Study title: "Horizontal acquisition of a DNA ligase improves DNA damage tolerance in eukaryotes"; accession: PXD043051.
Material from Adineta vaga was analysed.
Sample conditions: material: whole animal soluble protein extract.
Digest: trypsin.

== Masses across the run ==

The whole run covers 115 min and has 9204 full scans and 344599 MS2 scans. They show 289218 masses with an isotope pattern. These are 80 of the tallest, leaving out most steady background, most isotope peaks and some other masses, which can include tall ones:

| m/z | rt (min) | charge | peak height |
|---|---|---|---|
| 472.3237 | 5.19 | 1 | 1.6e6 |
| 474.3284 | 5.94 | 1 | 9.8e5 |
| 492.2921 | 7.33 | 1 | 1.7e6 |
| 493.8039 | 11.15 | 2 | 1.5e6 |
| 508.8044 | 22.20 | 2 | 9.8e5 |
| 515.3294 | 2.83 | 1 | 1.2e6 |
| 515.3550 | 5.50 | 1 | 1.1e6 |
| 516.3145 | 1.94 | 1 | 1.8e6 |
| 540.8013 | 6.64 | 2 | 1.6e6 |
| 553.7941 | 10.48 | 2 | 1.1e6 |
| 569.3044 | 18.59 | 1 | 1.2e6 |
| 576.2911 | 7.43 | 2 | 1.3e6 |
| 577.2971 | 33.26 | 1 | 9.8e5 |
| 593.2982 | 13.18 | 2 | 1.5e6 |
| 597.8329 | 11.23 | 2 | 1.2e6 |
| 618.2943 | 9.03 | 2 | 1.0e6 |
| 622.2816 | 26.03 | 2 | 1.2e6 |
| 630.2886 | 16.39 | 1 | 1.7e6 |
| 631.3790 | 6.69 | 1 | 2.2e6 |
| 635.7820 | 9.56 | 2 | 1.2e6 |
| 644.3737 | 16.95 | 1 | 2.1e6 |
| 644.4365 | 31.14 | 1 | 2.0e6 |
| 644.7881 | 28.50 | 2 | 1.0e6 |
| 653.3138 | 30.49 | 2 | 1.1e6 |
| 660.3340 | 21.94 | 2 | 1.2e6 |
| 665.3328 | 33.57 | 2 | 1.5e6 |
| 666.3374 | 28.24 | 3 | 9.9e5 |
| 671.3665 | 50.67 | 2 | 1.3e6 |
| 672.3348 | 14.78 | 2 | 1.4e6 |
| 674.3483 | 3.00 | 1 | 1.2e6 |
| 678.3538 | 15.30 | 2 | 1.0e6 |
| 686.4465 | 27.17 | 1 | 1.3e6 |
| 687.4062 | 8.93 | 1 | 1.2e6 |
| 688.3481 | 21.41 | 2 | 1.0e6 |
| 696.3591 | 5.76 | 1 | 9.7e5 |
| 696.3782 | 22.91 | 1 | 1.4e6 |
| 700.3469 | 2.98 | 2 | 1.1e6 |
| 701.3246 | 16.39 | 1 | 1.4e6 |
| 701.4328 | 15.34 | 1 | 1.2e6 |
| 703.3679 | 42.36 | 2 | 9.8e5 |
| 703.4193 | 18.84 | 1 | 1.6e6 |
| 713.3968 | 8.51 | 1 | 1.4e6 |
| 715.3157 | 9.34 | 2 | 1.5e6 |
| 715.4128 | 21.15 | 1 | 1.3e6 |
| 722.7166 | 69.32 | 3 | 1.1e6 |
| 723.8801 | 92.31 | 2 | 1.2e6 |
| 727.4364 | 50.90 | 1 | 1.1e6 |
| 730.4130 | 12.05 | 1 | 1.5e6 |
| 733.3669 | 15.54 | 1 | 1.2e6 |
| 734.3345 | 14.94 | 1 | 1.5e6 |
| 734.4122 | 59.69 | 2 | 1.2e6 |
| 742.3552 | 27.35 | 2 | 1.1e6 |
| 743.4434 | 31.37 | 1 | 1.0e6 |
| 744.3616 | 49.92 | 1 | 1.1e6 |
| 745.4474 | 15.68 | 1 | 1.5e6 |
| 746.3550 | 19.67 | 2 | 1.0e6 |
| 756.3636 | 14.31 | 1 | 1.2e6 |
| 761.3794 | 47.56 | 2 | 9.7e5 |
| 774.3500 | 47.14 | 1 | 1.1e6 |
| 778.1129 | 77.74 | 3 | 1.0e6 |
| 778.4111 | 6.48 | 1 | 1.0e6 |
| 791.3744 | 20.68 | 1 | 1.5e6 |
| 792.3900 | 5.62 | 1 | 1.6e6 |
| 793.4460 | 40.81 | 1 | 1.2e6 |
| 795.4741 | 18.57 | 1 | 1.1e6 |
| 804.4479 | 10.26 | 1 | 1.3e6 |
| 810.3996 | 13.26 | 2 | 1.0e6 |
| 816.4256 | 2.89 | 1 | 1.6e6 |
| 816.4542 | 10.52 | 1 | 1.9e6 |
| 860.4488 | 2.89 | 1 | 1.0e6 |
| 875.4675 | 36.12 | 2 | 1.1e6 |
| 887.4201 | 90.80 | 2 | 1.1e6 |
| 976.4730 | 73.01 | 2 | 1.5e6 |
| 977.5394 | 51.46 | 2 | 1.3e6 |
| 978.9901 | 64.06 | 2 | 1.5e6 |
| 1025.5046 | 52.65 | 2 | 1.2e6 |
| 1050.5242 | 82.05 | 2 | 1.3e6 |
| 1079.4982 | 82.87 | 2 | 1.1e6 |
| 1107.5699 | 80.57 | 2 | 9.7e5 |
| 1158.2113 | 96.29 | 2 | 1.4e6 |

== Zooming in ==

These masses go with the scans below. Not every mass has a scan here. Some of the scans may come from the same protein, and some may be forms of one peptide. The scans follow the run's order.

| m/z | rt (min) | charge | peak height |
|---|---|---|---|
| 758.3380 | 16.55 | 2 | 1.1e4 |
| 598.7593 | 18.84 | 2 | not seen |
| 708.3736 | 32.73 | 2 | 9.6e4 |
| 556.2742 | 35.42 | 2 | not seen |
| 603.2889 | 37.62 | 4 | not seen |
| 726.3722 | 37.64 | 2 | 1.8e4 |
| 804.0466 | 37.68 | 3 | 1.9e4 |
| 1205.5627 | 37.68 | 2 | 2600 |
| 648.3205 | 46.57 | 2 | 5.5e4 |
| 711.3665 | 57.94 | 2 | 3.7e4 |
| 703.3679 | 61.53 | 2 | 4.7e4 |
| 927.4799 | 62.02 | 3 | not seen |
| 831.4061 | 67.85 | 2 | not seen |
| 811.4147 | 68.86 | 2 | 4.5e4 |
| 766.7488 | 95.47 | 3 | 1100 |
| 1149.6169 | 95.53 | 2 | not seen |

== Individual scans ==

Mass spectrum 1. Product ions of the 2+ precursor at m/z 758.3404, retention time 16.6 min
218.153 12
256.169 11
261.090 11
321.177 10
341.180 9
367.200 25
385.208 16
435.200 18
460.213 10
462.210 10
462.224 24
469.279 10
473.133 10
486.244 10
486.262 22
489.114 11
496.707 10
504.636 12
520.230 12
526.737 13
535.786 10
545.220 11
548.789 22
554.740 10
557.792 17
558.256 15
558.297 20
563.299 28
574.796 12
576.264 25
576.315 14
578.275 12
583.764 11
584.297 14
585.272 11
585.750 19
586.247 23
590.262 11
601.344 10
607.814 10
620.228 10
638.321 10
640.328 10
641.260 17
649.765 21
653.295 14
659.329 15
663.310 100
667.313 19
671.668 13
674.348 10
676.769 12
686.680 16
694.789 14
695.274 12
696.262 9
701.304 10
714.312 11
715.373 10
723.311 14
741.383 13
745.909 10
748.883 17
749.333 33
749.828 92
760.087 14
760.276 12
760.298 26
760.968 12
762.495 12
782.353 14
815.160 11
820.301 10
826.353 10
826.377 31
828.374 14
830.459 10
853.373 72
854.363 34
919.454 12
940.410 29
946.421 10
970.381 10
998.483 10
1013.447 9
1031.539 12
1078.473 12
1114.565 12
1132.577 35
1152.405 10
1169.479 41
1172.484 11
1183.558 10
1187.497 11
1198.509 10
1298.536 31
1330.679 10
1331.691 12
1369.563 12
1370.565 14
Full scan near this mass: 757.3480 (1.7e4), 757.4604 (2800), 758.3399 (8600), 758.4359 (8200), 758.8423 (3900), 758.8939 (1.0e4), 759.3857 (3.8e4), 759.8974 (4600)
Fragment ions: {"y2": 218.153, "y4": 462.224, "y5": 576.264, "y7": 853.373, "b3": 435.200, "b5": 663.310, "b6": 826.377, "b7": 940.410, "b9": 1169.479, "b10": 1298.536, "b10^2": 649.765, "b11": 1369.563, "y5-H2O": 558.256, "b10-NH3^2": 641.260, "b11-NH3^2": 676.769, "p-H2O^2": 749.333, "p-NH3^2": 749.828, "b11 13C": 1370.565}
Best candidate: YRDIDYNNDEAK, probability 0.99

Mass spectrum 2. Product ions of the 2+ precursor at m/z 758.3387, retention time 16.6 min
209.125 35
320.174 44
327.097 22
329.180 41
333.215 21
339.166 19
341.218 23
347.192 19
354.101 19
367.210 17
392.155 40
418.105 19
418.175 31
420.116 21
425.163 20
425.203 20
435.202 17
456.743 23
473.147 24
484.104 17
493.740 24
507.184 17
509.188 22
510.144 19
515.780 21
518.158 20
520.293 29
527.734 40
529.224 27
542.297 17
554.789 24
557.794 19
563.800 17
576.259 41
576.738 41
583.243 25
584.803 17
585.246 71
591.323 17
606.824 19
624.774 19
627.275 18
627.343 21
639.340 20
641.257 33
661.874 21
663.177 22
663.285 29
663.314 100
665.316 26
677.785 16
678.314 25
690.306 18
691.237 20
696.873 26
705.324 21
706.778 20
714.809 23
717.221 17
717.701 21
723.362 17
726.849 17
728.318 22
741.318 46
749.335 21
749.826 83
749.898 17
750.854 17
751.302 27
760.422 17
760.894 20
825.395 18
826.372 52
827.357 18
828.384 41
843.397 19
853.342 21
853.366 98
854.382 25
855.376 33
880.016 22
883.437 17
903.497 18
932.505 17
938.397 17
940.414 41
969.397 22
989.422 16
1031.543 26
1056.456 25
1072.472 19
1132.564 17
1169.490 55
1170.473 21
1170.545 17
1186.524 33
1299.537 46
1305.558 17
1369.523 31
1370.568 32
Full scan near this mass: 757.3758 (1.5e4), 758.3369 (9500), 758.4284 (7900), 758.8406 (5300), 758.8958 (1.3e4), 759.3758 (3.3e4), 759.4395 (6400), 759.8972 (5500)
The same precursor as scan 1 and at about the same time. Recurring here: that scan's b3, b5, b6, b7, b9, y5 and y7.
Fragment ions: {"y3": 347.192, "y5": 576.259, "y6": 690.306, "y7": 853.366, "b2": 320.174, "b3": 435.202, "b5": 663.314, "b6": 826.372, "b7": 940.414, "b8^2": 527.734, "b9": 1169.490, "b9^2": 585.246, "y3-H2O": 329.180, "b3-NH3": 418.175, "b9-NH3^2": 576.738, "b10-NH3^2": 641.257, "p-H2O^2": 749.335, "p-NH3^2": 749.826, "int YNN": 392.155, "int DYNN": 507.184}
Best candidate: YRDIDYNNDEAK, probability 0.99

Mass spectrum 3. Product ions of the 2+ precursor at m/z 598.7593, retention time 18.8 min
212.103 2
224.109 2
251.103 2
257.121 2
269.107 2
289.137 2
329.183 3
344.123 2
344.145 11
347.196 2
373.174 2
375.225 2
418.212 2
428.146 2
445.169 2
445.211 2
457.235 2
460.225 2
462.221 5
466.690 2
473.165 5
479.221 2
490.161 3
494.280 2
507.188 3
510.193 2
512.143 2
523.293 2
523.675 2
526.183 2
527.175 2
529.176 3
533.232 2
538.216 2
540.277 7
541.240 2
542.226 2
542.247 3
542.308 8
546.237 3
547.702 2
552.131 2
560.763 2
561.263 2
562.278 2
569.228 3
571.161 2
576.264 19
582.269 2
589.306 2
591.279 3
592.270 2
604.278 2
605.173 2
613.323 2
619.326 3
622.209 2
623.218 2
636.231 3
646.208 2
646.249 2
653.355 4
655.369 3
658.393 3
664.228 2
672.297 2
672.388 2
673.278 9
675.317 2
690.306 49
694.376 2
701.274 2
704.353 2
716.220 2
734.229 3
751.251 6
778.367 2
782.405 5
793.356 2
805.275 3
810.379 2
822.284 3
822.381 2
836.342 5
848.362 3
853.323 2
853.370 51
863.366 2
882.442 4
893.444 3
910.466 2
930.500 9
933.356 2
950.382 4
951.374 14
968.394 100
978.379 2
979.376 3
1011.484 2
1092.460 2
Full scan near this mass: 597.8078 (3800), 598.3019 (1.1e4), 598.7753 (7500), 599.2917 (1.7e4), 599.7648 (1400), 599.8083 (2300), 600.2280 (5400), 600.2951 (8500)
Relative to scan 2, this peptide measures about 319.16 Da lighter. The peaks in common include scan 2's y3, y5, y6 and y7. Moved by the same mass: that scan's b5 to 344.145 (b3 here).
Fragment ions: {"y3": 347.196, "y4": 462.221, "y5": 576.264, "y6": 690.306, "y7": 853.370, "y8": 968.394, "y9^2": 541.240, "b3": 344.145, "b8": 979.376, "y3-H2O": 329.183, "y6-H2O": 672.297, "y6-NH3": 673.278, "y7-NH3": 836.342, "y8-H2O": 950.382, "y8-NH3": 951.374, "int NND": 344.123, "int NNDE": 473.165, "int DYNN": 507.188}
Best candidate: DIDYNNDEAK, probability 0.99

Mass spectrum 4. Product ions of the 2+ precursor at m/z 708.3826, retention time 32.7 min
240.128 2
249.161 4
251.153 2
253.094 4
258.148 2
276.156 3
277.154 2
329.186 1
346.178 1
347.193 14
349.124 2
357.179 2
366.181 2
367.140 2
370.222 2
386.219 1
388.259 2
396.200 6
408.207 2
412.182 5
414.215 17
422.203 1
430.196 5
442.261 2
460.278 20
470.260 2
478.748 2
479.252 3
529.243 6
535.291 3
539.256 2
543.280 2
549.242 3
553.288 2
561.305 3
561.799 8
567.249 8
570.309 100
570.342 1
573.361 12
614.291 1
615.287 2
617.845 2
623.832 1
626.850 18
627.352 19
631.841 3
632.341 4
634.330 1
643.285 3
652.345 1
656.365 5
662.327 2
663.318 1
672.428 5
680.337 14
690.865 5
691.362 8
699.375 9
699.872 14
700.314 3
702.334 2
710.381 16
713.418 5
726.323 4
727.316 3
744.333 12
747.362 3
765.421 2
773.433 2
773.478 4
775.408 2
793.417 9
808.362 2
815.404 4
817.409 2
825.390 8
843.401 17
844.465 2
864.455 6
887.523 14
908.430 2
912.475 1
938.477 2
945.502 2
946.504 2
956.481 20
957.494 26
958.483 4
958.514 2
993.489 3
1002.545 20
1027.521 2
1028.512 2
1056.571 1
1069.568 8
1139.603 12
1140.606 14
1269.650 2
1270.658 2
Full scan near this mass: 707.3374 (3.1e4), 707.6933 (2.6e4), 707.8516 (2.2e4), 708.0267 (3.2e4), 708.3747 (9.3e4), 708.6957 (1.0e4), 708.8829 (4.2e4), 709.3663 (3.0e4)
Fragment ions: {"y2": 276.156, "y3": 347.193, "y4": 460.278, "y5": 573.361, "y6": 672.428, "y7": 773.478, "y8": 887.523, "y9": 1002.545, "y10": 1139.603, "y10^2": 570.309, "y11^2": 626.850, "b2": 277.154, "b3": 414.215, "b4": 529.243, "b5": 643.285, "b6": 744.333, "b7": 843.401, "b7^2": 422.203, "b8": 956.481, "b8^2": 478.748, "b9": 1069.568, "b9^2": 535.291, "b10": 1140.606, "b11": 1269.650, "y2-H2O": 258.148, "y3-H2O": 329.186, "y4-H2O": 442.261, "y10-H2O^2": 561.305, "y11-H2O^2": 617.845, "b3-H2O": 396.200, "b6-H2O": 726.323, "b7-H2O": 825.390, "b8-H2O": 938.477, "b10-H2O^2": 561.799, "a2": 249.161, "a3": 386.219, "a5": 615.287, "a7": 815.404, "p-H2O^2": 699.375, "p-NH3^2": 699.872, "int LH": 251.153, "int HD": 253.094, "int HDN": 367.140, "int DNTV": 430.196, "y11^2 13C": 627.352, "b11 13C": 1270.658}
Best candidate: YLHDNTVILAEK, probability 0.99

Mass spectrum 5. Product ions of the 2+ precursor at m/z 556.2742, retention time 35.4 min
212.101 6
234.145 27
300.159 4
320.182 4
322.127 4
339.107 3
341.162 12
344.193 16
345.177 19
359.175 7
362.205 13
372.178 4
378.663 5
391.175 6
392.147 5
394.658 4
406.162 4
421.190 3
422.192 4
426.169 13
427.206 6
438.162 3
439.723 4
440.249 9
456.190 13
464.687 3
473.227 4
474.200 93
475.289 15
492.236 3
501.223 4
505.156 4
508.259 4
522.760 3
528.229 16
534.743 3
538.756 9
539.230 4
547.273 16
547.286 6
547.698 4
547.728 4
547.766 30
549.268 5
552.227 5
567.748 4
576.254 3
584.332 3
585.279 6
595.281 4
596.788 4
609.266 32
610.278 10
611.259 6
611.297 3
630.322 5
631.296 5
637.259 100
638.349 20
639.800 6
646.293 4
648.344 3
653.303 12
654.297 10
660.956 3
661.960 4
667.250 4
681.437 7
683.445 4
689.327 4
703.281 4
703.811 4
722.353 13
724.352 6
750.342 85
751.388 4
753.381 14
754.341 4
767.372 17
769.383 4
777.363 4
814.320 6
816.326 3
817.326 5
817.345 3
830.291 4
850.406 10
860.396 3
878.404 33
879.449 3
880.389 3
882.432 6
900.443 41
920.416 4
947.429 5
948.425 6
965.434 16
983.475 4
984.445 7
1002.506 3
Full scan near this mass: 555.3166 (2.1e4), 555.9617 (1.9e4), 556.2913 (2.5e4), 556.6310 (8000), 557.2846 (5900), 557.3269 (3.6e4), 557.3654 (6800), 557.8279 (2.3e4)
Fragment ions: {"y2": 234.145, "y3": 362.205, "y4": 475.289, "y5": 638.349, "y6": 753.381, "y7": 900.443, "y8": 983.475, "y8^2": 492.236, "b2": 212.101, "b3": 359.175, "b4": 474.200, "b5": 637.259, "b6": 750.342, "b7": 878.404, "b8": 965.434, "y3-H2O": 344.193, "y3-NH3": 345.177, "y7-H2O": 882.432, "b3-H2O": 341.162, "b4-H2O": 456.190, "b7-H2O": 860.396, "b8-H2O": 947.429, "b8-NH3": 948.425, "a5": 609.266, "a6": 722.353, "a7": 850.406, "p-H2O^2": 547.273, "p-NH3^2": 547.766}
Best candidate: QT(-h2o)FDYLQSK, probability 0.90

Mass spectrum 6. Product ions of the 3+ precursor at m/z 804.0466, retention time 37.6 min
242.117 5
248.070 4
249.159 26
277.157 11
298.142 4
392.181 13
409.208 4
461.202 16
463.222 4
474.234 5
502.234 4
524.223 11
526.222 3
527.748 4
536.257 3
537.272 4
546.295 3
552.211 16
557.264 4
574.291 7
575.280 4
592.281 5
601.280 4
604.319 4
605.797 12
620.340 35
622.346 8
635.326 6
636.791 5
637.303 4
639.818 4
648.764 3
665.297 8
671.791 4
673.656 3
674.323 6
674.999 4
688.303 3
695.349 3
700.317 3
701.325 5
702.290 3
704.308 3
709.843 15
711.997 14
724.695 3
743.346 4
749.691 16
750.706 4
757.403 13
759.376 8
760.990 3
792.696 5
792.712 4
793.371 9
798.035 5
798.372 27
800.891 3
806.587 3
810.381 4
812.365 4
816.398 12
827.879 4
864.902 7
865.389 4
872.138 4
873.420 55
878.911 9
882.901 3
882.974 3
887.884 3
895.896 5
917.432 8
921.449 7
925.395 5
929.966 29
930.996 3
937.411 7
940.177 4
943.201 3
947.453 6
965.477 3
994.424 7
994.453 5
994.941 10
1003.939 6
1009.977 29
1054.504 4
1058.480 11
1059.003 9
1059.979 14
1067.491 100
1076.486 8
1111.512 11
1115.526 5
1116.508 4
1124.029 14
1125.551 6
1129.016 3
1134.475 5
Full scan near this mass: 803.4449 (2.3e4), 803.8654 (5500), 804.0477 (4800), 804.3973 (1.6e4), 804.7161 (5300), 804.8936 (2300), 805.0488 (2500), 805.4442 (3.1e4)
Fragment ions: {"y5": 620.340, "y6": 757.403, "y7": 917.432, "y8^2": 527.748, "y9": 1111.512, "y10^2": 605.797, "y11^2": 674.323, "y12^2": 709.843, "y13^2": 759.376, "y14^2": 816.398, "y15^2": 873.420, "y16^2": 929.966, "y17^2": 1009.977, "y17^3": 673.656, "y18^2": 1067.491, "y18^3": 711.997, "y19^2": 1124.029, "y19^3": 749.691, "b2": 277.157, "b3": 392.181, "b4": 552.211, "b5": 665.297, "b15^2": 895.896, "y12-NH3^2": 701.325, "y15-NH3^2": 864.902, "y16-NH3^2": 921.449, "y18-H2O^2": 1058.480, "y19-NH3^2": 1115.526, "a2": 249.159, "a5": 637.303, "p-H2O^3": 798.035, "p-NH3^3": 798.372, "int PYVN": 474.234, "int LDC(cam)I": 502.234}
Best candidate: YLDC(cam)INNVAHVGHC(cam)HPYVNK, probability 0.99

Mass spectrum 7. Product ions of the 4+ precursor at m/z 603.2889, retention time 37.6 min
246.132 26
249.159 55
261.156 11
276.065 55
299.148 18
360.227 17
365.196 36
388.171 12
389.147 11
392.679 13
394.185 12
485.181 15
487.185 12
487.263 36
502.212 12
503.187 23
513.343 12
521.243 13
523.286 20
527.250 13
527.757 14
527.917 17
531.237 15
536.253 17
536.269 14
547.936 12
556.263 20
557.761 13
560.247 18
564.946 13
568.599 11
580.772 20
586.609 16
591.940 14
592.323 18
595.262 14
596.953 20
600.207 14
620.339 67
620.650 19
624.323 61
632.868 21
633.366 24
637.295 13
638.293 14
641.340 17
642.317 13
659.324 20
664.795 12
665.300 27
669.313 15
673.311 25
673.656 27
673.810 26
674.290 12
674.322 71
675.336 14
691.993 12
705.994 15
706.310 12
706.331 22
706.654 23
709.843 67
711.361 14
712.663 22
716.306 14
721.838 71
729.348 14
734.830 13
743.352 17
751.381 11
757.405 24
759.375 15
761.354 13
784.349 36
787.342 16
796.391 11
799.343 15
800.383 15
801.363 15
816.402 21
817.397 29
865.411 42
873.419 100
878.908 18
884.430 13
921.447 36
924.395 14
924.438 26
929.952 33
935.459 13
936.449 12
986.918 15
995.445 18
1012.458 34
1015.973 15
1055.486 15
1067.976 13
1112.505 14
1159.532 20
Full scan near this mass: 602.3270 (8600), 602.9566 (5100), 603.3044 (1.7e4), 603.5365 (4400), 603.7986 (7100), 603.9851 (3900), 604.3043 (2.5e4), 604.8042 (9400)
The same neutral mass as scan 6, in a different charge state and at about the same time. Shared peaks include scan 6's y8^2, y11^2, y12^2, y13^2, y14^2, y15^2, y16^2 and y17^3.
Fragment ions: {"y2": 261.156, "y3": 360.227, "y4": 523.286, "y5": 620.339, "y6": 757.405, "y8^2": 527.757, "y9^2": 556.263, "y11^2": 674.322, "y12^2": 709.843, "y13^2": 759.375, "y14^2": 816.402, "y15^2": 873.419, "y16^2": 929.952, "y17^3": 673.656, "b5": 665.300, "y16-NH3^2": 921.447, "a2": 249.159, "int AHVG": 365.196, "int LDC(cam)": 389.147, "int C(cam)INN": 502.212}
Best candidate: YLDC(cam)INNVAHVGHC(cam)HPYVNK, probability 0.99

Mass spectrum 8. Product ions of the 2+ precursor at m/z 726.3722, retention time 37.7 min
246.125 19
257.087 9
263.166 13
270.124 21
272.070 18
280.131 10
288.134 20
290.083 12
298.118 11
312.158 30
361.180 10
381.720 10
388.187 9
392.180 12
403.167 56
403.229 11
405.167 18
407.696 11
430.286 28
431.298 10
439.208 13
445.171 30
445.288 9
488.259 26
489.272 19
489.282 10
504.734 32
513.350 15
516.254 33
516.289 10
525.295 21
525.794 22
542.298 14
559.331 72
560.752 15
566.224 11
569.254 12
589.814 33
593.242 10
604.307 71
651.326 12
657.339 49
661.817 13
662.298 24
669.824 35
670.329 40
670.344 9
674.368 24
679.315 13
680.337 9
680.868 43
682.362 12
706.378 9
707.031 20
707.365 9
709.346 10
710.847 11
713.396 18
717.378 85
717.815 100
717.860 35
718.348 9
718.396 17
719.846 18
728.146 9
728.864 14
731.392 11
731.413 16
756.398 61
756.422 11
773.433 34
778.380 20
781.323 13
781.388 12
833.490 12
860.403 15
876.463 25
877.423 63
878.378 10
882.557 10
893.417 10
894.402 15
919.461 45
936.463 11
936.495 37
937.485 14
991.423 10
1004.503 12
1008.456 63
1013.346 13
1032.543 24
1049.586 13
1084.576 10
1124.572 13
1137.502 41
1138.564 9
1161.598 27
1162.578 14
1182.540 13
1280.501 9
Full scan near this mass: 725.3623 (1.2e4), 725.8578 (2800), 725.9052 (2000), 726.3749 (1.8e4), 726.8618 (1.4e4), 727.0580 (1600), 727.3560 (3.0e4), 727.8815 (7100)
Fragment ions: {"y3": 430.286, "y4": 559.331, "y5": 674.368, "y6": 773.433, "y7": 936.495, "y8": 1049.586, "y8^2": 525.295, "y9^2": 589.814, "y10^2": 669.824, "b3": 403.167, "b4": 516.254, "b5": 679.315, "b6": 778.380, "b7": 893.417, "y4-NH3": 542.298, "y5-NH3": 657.339, "y6-NH3": 756.398, "y7-NH3": 919.461, "y8-NH3": 1032.543, "y8-H2O^2": 516.289, "y9-NH3": 1161.598, "a2": 246.125, "a4": 488.259, "p-H2O^2": 717.378, "p-NH3^2": 717.860, "y8^2 13C": 525.794, "y10^2 13C": 670.329}
Best candidate: LC(cam)ELYVDEVRR, probability 0.99

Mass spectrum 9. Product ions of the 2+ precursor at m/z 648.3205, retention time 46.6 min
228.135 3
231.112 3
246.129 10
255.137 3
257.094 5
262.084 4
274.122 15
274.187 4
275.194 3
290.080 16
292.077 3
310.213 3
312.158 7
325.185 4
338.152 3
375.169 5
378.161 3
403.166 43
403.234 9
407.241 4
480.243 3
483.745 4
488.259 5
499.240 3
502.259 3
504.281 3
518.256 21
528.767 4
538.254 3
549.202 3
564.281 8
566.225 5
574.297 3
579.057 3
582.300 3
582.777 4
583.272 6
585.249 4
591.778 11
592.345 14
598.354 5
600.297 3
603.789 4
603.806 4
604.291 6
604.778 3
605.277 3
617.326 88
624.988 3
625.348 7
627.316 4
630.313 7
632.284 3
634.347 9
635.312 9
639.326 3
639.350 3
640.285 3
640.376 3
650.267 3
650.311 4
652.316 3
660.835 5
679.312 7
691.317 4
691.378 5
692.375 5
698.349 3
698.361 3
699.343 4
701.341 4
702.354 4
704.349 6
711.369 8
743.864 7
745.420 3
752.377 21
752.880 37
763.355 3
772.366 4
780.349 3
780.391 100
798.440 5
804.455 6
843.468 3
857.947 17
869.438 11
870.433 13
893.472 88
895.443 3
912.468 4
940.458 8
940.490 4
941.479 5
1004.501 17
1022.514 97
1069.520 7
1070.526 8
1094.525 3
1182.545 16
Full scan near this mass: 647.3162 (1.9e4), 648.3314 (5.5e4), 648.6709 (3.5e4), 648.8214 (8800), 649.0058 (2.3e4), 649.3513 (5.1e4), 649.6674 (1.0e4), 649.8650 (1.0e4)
Compared with scan 8, the neutral mass is about 156.10 Da lighter. Shared peaks include scan 8's b3 and b5. Shifted by that mass: scan 8's y3 to 274.187 (y2 here), y4 to 403.234 (y3 here), y5 to 518.256 (y4 here), y6 to 617.326 (y5 here), y7 to 780.391 (y6 here).
Fragment ions: {"y2": 274.187, "y3": 403.234, "y4": 518.256, "y5": 617.326, "y6": 780.391, "y7": 893.472, "y8": 1022.514, "y9": 1182.545, "y9^2": 591.778, "b2": 274.122, "b3": 403.166, "b5": 679.312, "y5-NH3": 600.297, "y6-NH3": 763.355, "y8-H2O": 1004.501, "y9-H2O^2": 582.777, "a2": 246.129, "a3": 375.169, "int C(cam)E-CO": 262.084, "int C(cam)E": 290.080, "int C(cam)ELY": 566.225}
Best candidate: LC(cam)ELYVDEVR, probability 0.99

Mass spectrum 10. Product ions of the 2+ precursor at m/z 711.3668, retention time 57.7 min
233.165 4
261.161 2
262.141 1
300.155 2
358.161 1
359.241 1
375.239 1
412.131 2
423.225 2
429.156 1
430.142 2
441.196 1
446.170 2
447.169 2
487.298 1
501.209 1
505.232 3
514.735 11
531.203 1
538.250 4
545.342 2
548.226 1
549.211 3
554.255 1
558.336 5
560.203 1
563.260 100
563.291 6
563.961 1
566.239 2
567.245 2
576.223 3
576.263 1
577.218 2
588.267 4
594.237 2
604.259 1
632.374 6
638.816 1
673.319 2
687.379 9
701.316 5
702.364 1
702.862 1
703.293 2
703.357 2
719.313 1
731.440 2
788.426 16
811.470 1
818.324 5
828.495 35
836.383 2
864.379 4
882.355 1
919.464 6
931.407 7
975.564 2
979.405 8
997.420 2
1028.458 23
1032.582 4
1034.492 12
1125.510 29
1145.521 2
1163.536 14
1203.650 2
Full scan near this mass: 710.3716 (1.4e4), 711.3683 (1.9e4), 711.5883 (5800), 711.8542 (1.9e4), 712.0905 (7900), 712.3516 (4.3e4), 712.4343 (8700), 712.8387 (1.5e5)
Fragment ions: none made
Best candidate: no reliable match

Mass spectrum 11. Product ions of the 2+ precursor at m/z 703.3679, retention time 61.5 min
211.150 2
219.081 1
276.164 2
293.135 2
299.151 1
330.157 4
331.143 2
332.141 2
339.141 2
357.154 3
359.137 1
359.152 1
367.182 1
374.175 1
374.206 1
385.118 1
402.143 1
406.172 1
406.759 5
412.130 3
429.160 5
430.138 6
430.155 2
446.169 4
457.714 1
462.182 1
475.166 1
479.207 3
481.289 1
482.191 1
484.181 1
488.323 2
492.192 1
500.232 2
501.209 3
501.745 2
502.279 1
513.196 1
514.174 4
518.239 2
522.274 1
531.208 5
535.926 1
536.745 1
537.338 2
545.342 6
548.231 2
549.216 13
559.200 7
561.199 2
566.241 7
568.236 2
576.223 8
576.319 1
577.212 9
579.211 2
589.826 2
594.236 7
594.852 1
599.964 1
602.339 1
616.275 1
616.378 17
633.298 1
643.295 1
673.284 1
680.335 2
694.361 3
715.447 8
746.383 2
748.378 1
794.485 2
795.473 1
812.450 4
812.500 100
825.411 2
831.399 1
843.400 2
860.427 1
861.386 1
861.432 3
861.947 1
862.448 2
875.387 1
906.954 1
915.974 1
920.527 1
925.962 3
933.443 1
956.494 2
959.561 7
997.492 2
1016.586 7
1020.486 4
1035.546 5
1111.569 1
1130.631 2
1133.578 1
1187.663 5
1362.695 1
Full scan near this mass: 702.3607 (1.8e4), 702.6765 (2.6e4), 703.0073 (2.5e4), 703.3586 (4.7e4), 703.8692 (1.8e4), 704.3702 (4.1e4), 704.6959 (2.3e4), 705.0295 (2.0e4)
Fragment ions: {"y2": 276.164, "y4": 488.323, "y5": 545.342, "y6": 616.378, "y7": 715.447, "y8": 812.500, "y8^2": 406.759, "y9": 959.561, "y10": 1016.586, "y11": 1130.631, "y12": 1187.663, "b2": 219.081, "b6": 594.236, "b9": 861.386, "y8-H2O": 794.485, "y8-NH3": 795.473, "b5-H2O": 429.160, "b5-NH3": 430.138, "b6-H2O": 576.223, "b6-NH3": 577.212, "b7-H2O": 673.284, "a6": 566.241, "p-H2O^2": 694.361, "int PVAGLV": 537.338}
Best candidate: SMGNGFPVAGLVTR, probability 0.99

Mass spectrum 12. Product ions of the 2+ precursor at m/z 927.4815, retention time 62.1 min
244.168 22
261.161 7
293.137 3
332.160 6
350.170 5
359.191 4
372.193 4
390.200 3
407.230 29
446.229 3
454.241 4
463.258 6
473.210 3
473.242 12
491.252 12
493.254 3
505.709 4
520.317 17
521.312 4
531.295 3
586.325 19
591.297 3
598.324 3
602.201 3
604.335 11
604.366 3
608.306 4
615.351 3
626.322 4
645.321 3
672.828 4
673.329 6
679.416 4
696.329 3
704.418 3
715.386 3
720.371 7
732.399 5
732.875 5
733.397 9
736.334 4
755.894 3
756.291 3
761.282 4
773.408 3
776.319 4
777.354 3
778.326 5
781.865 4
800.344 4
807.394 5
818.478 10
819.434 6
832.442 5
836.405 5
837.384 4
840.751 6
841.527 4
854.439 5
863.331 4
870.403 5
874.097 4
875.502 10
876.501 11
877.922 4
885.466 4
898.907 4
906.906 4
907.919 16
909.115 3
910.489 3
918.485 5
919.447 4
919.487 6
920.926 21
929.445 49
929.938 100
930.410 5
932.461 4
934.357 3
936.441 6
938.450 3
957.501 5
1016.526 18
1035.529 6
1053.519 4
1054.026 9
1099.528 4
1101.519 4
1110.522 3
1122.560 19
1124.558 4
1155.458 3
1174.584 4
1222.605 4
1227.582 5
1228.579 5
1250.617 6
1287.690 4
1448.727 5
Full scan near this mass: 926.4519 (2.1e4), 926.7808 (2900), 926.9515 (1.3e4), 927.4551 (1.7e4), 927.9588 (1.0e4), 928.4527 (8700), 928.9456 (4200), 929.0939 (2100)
Fragment ions: {"y2": 244.168, "y3": 407.230, "y4": 520.317, "y7": 818.478, "y8": 875.502, "y9": 1035.529, "y10": 1122.560, "y11": 1250.617, "y13^2": 732.875, "b2": 261.161, "b3": 390.200, "b4": 491.252, "b5": 604.335, "b6": 732.399, "b7": 819.434, "b3-H2O": 372.193, "b4-H2O": 473.242, "b5-H2O": 586.325, "a4": 463.258, "p-H2O^2": 918.485, "y8 13C": 876.501}
Best candidate: FIETLQSC(cam)GGQIIYPK, probability 0.99

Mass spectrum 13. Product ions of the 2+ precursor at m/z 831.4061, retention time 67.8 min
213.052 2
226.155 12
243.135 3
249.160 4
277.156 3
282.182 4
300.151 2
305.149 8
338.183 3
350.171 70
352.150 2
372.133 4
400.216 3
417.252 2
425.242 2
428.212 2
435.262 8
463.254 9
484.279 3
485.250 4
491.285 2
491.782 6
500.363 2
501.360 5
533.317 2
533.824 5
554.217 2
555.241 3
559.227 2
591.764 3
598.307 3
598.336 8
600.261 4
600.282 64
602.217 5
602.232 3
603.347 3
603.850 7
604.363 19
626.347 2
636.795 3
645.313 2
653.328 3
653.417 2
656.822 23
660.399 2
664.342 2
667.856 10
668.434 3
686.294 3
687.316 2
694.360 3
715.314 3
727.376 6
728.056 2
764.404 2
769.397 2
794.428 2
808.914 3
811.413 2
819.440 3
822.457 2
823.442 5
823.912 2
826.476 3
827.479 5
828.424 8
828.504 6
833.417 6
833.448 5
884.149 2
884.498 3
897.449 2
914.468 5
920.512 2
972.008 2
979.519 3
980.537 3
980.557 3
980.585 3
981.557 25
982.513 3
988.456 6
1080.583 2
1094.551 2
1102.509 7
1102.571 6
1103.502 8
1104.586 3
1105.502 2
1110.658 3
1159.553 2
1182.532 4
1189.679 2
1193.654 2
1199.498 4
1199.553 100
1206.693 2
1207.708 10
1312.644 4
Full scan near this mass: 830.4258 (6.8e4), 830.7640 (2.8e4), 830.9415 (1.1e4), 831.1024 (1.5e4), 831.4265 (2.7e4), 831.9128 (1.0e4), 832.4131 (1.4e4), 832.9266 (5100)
Fragment ions: {"y2": 338.183, "y3": 485.250, "y4": 598.336, "y5": 727.376, "y6": 828.424, "y7": 988.456, "y8": 1102.509, "y9": 1199.553, "y9^2": 600.282, "b4": 463.254, "y9-NH3": 1182.532, "y9-NH3^2": 591.764, "b10-H2O": 1159.553, "a4": 435.262, "int PNC(cam)": 372.133}
Best candidate: SIYVPNC(cam)TELFYR, probability 0.99

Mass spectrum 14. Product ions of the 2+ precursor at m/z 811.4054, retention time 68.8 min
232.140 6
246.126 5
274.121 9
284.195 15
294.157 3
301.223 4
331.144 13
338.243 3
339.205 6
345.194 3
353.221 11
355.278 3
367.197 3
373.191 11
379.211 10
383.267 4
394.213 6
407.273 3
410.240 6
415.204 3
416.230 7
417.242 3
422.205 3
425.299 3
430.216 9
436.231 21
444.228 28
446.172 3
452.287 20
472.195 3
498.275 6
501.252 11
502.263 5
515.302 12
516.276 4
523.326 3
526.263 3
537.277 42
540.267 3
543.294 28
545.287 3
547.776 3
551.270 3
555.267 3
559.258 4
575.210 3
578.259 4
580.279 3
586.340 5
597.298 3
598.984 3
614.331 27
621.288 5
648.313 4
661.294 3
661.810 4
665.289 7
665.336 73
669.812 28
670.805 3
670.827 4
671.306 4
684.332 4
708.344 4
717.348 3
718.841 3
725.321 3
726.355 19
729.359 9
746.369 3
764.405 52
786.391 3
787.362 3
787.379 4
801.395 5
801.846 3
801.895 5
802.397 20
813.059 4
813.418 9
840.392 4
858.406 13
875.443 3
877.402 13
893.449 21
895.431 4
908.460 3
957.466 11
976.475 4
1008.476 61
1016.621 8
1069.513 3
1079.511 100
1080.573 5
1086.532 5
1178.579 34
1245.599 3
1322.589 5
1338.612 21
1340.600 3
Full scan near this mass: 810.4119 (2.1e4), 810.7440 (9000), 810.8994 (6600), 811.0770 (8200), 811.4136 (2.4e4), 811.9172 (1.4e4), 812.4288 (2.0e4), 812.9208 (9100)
Fragment ions: {"y2": 232.140, "y3": 379.211, "y4": 436.231, "y5": 537.277, "y6": 665.336, "y7": 764.405, "y8": 893.449, "y9": 1008.476, "y10": 1079.511, "y10^2": 540.267, "y11": 1178.579, "y12": 1338.612, "y12^2": 669.812, "y13^2": 726.355, "b3": 284.195, "b4": 444.228, "b5": 543.294, "b6": 614.331, "b7": 729.359, "b8": 858.406, "b9": 957.466, "y6-NH3": 648.313, "y8-H2O": 875.443, "y12-NH3^2": 661.294, "y13-H2O^2": 717.348, "b8-H2O": 840.392, "a4": 416.230, "a5": 515.302, "a6": 586.340, "p-H2O^2": 802.397, "int LC(cam)-CO": 246.126, "int LC(cam)": 274.121, "int C(cam)VA": 331.144, "int LC(cam)V": 373.191, "int C(cam)VAD": 446.172}
Best candidate: GILC(cam)VADEVQTGFGR, probability 0.99

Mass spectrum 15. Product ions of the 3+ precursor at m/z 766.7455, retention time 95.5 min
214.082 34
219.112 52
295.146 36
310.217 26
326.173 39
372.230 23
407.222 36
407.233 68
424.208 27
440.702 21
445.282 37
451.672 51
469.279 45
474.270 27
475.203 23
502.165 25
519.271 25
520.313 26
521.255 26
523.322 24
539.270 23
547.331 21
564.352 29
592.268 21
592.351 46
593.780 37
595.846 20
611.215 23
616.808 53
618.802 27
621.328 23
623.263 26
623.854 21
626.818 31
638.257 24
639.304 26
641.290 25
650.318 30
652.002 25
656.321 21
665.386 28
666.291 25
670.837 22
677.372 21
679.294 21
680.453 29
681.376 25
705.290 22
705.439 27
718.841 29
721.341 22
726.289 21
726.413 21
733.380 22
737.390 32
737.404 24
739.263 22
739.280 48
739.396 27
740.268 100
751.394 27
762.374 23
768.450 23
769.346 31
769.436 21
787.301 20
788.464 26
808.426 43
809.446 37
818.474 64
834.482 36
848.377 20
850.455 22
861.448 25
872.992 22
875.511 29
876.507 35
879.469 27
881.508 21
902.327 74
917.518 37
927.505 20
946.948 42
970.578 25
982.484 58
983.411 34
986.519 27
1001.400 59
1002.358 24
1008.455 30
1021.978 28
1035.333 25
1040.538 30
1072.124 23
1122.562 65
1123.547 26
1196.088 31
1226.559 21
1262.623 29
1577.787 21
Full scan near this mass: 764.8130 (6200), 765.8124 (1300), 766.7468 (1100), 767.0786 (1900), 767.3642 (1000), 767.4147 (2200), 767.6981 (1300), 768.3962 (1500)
Against scan 12, this peptide measures about 444.27 Da heavier. Recurring here: that scan's y3, y4, y7, y8 and y10. Moved by the same mass: scan 12's b2 to 705.439 (b6 here), b3 to 834.482 (b7 here).
Fragment ions: {"y3": 407.233, "y4": 520.313, "y7": 818.474, "y8": 875.511, "y10": 1122.562, "b4": 445.282, "b5": 592.351, "b6": 705.439, "b7": 834.482, "y11-H2O^2": 616.808, "b8-H2O": 917.518, "a5": 564.352}
Best candidate: IALFFIETLQSC(cam)GGQIIYPK, probability 0.90

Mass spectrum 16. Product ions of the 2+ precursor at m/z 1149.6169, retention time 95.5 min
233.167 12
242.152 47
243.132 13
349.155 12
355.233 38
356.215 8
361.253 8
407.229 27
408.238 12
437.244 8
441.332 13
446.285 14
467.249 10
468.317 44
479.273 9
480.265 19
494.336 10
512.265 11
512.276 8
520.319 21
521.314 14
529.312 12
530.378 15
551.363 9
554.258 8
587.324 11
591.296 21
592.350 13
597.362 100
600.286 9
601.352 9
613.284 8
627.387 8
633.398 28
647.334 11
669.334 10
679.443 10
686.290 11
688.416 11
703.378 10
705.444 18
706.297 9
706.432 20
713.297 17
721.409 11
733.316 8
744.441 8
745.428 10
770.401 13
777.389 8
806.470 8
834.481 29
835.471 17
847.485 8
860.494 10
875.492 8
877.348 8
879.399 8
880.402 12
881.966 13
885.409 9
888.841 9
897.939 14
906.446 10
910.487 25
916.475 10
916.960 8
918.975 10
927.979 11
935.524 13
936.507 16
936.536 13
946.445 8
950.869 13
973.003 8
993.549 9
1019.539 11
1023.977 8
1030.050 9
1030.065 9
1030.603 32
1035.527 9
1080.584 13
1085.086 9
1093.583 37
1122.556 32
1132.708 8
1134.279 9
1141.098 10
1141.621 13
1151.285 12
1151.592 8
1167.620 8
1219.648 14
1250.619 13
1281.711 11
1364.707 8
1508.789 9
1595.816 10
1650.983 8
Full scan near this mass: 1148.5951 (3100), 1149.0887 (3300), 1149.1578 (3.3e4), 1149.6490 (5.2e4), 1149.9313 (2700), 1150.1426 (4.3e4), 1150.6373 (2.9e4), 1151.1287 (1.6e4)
Same neutral mass as scan 15, at another charge and at about the same time. Recurring here: scan 15's b5, b7, y3, y4, y8 and y10.
Fragment ions: {"y3": 407.229, "y4": 520.319, "y5": 633.398, "y8": 875.492, "y9": 1035.527, "y10": 1122.556, "y11": 1250.619, "b5": 592.350, "b7": 834.481, "b8": 935.524, "y16-NH3^2": 918.975, "b9-H2O": 1030.603, "p-NH3^2": 1141.098}
Best candidate: IALFFIETLQSC(cam)GGQIIYPK, probability 0.99

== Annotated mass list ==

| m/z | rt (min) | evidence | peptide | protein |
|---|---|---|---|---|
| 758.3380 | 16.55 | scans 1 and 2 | YRDIDYNNDEAK | Uncharacterized protein (A0A814P0D5) |
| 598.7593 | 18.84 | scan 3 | DIDYNNDEAK | Uncharacterized protein (A0A814P0D5) |
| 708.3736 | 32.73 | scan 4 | YLHDNTVILAEK | Uncharacterized protein (A0A814P0D5) |
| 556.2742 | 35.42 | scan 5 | QT(-h2o)FDYLQSK | Uncharacterized protein (A0A814P0D5) |
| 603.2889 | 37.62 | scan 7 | YLDC(cam)INNVAHVGHC(cam)HPYVNK | Uncharacterized protein (A0A814P0D5) |
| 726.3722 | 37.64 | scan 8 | LC(cam)ELYVDEVRR | a variant or close relative of Uncharacterized protein (A0A814P0D5) |
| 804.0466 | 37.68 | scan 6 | YLDC(cam)INNVAHVGHC(cam)HPYVNK | Uncharacterized protein (A0A814P0D5) |
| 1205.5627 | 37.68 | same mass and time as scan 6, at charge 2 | YLDC(cam)INNVAHVGHC(cam)HPYVNK | Uncharacterized protein (A0A814P0D5) |
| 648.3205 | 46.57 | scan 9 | LC(cam)ELYVDEVR | Uncharacterized protein (A0A814P0D5) (or a close relative) |
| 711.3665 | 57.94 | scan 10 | unknown | - |
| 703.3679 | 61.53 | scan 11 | SMGNGFPVAGLVTR | Uncharacterized protein (A0A814P0D5) |
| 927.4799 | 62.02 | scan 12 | FIETLQSC(cam)GGQIIYPK | Uncharacterized protein (A0A814P0D5) |
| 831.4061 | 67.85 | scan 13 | SIYVPNC(cam)TELFYR | Uncharacterized protein (A0A814P0D5) |
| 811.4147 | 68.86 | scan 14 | GILC(cam)VADEVQTGFGR | Uncharacterized protein (A0A814P0D5) |
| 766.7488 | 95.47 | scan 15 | IALFFIETLQSC(cam)GGQIIYPK | a variant or close relative of Uncharacterized protein (A0A814P0D5) |
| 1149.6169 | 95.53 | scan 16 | IALFFIETLQSC(cam)GGQIIYPK | a variant or close relative of Uncharacterized protein (A0A814P0D5) |

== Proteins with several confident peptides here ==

- Scans 1, 2, 3, 4, 5, 6, 7, 8, 9, 11, 12, 13, 14, 15 and 16: 12 peptides of Uncharacterized protein (EDS130_LOCUS17393, A0A814P0D5, Adineta ricciae) or of its close relatives.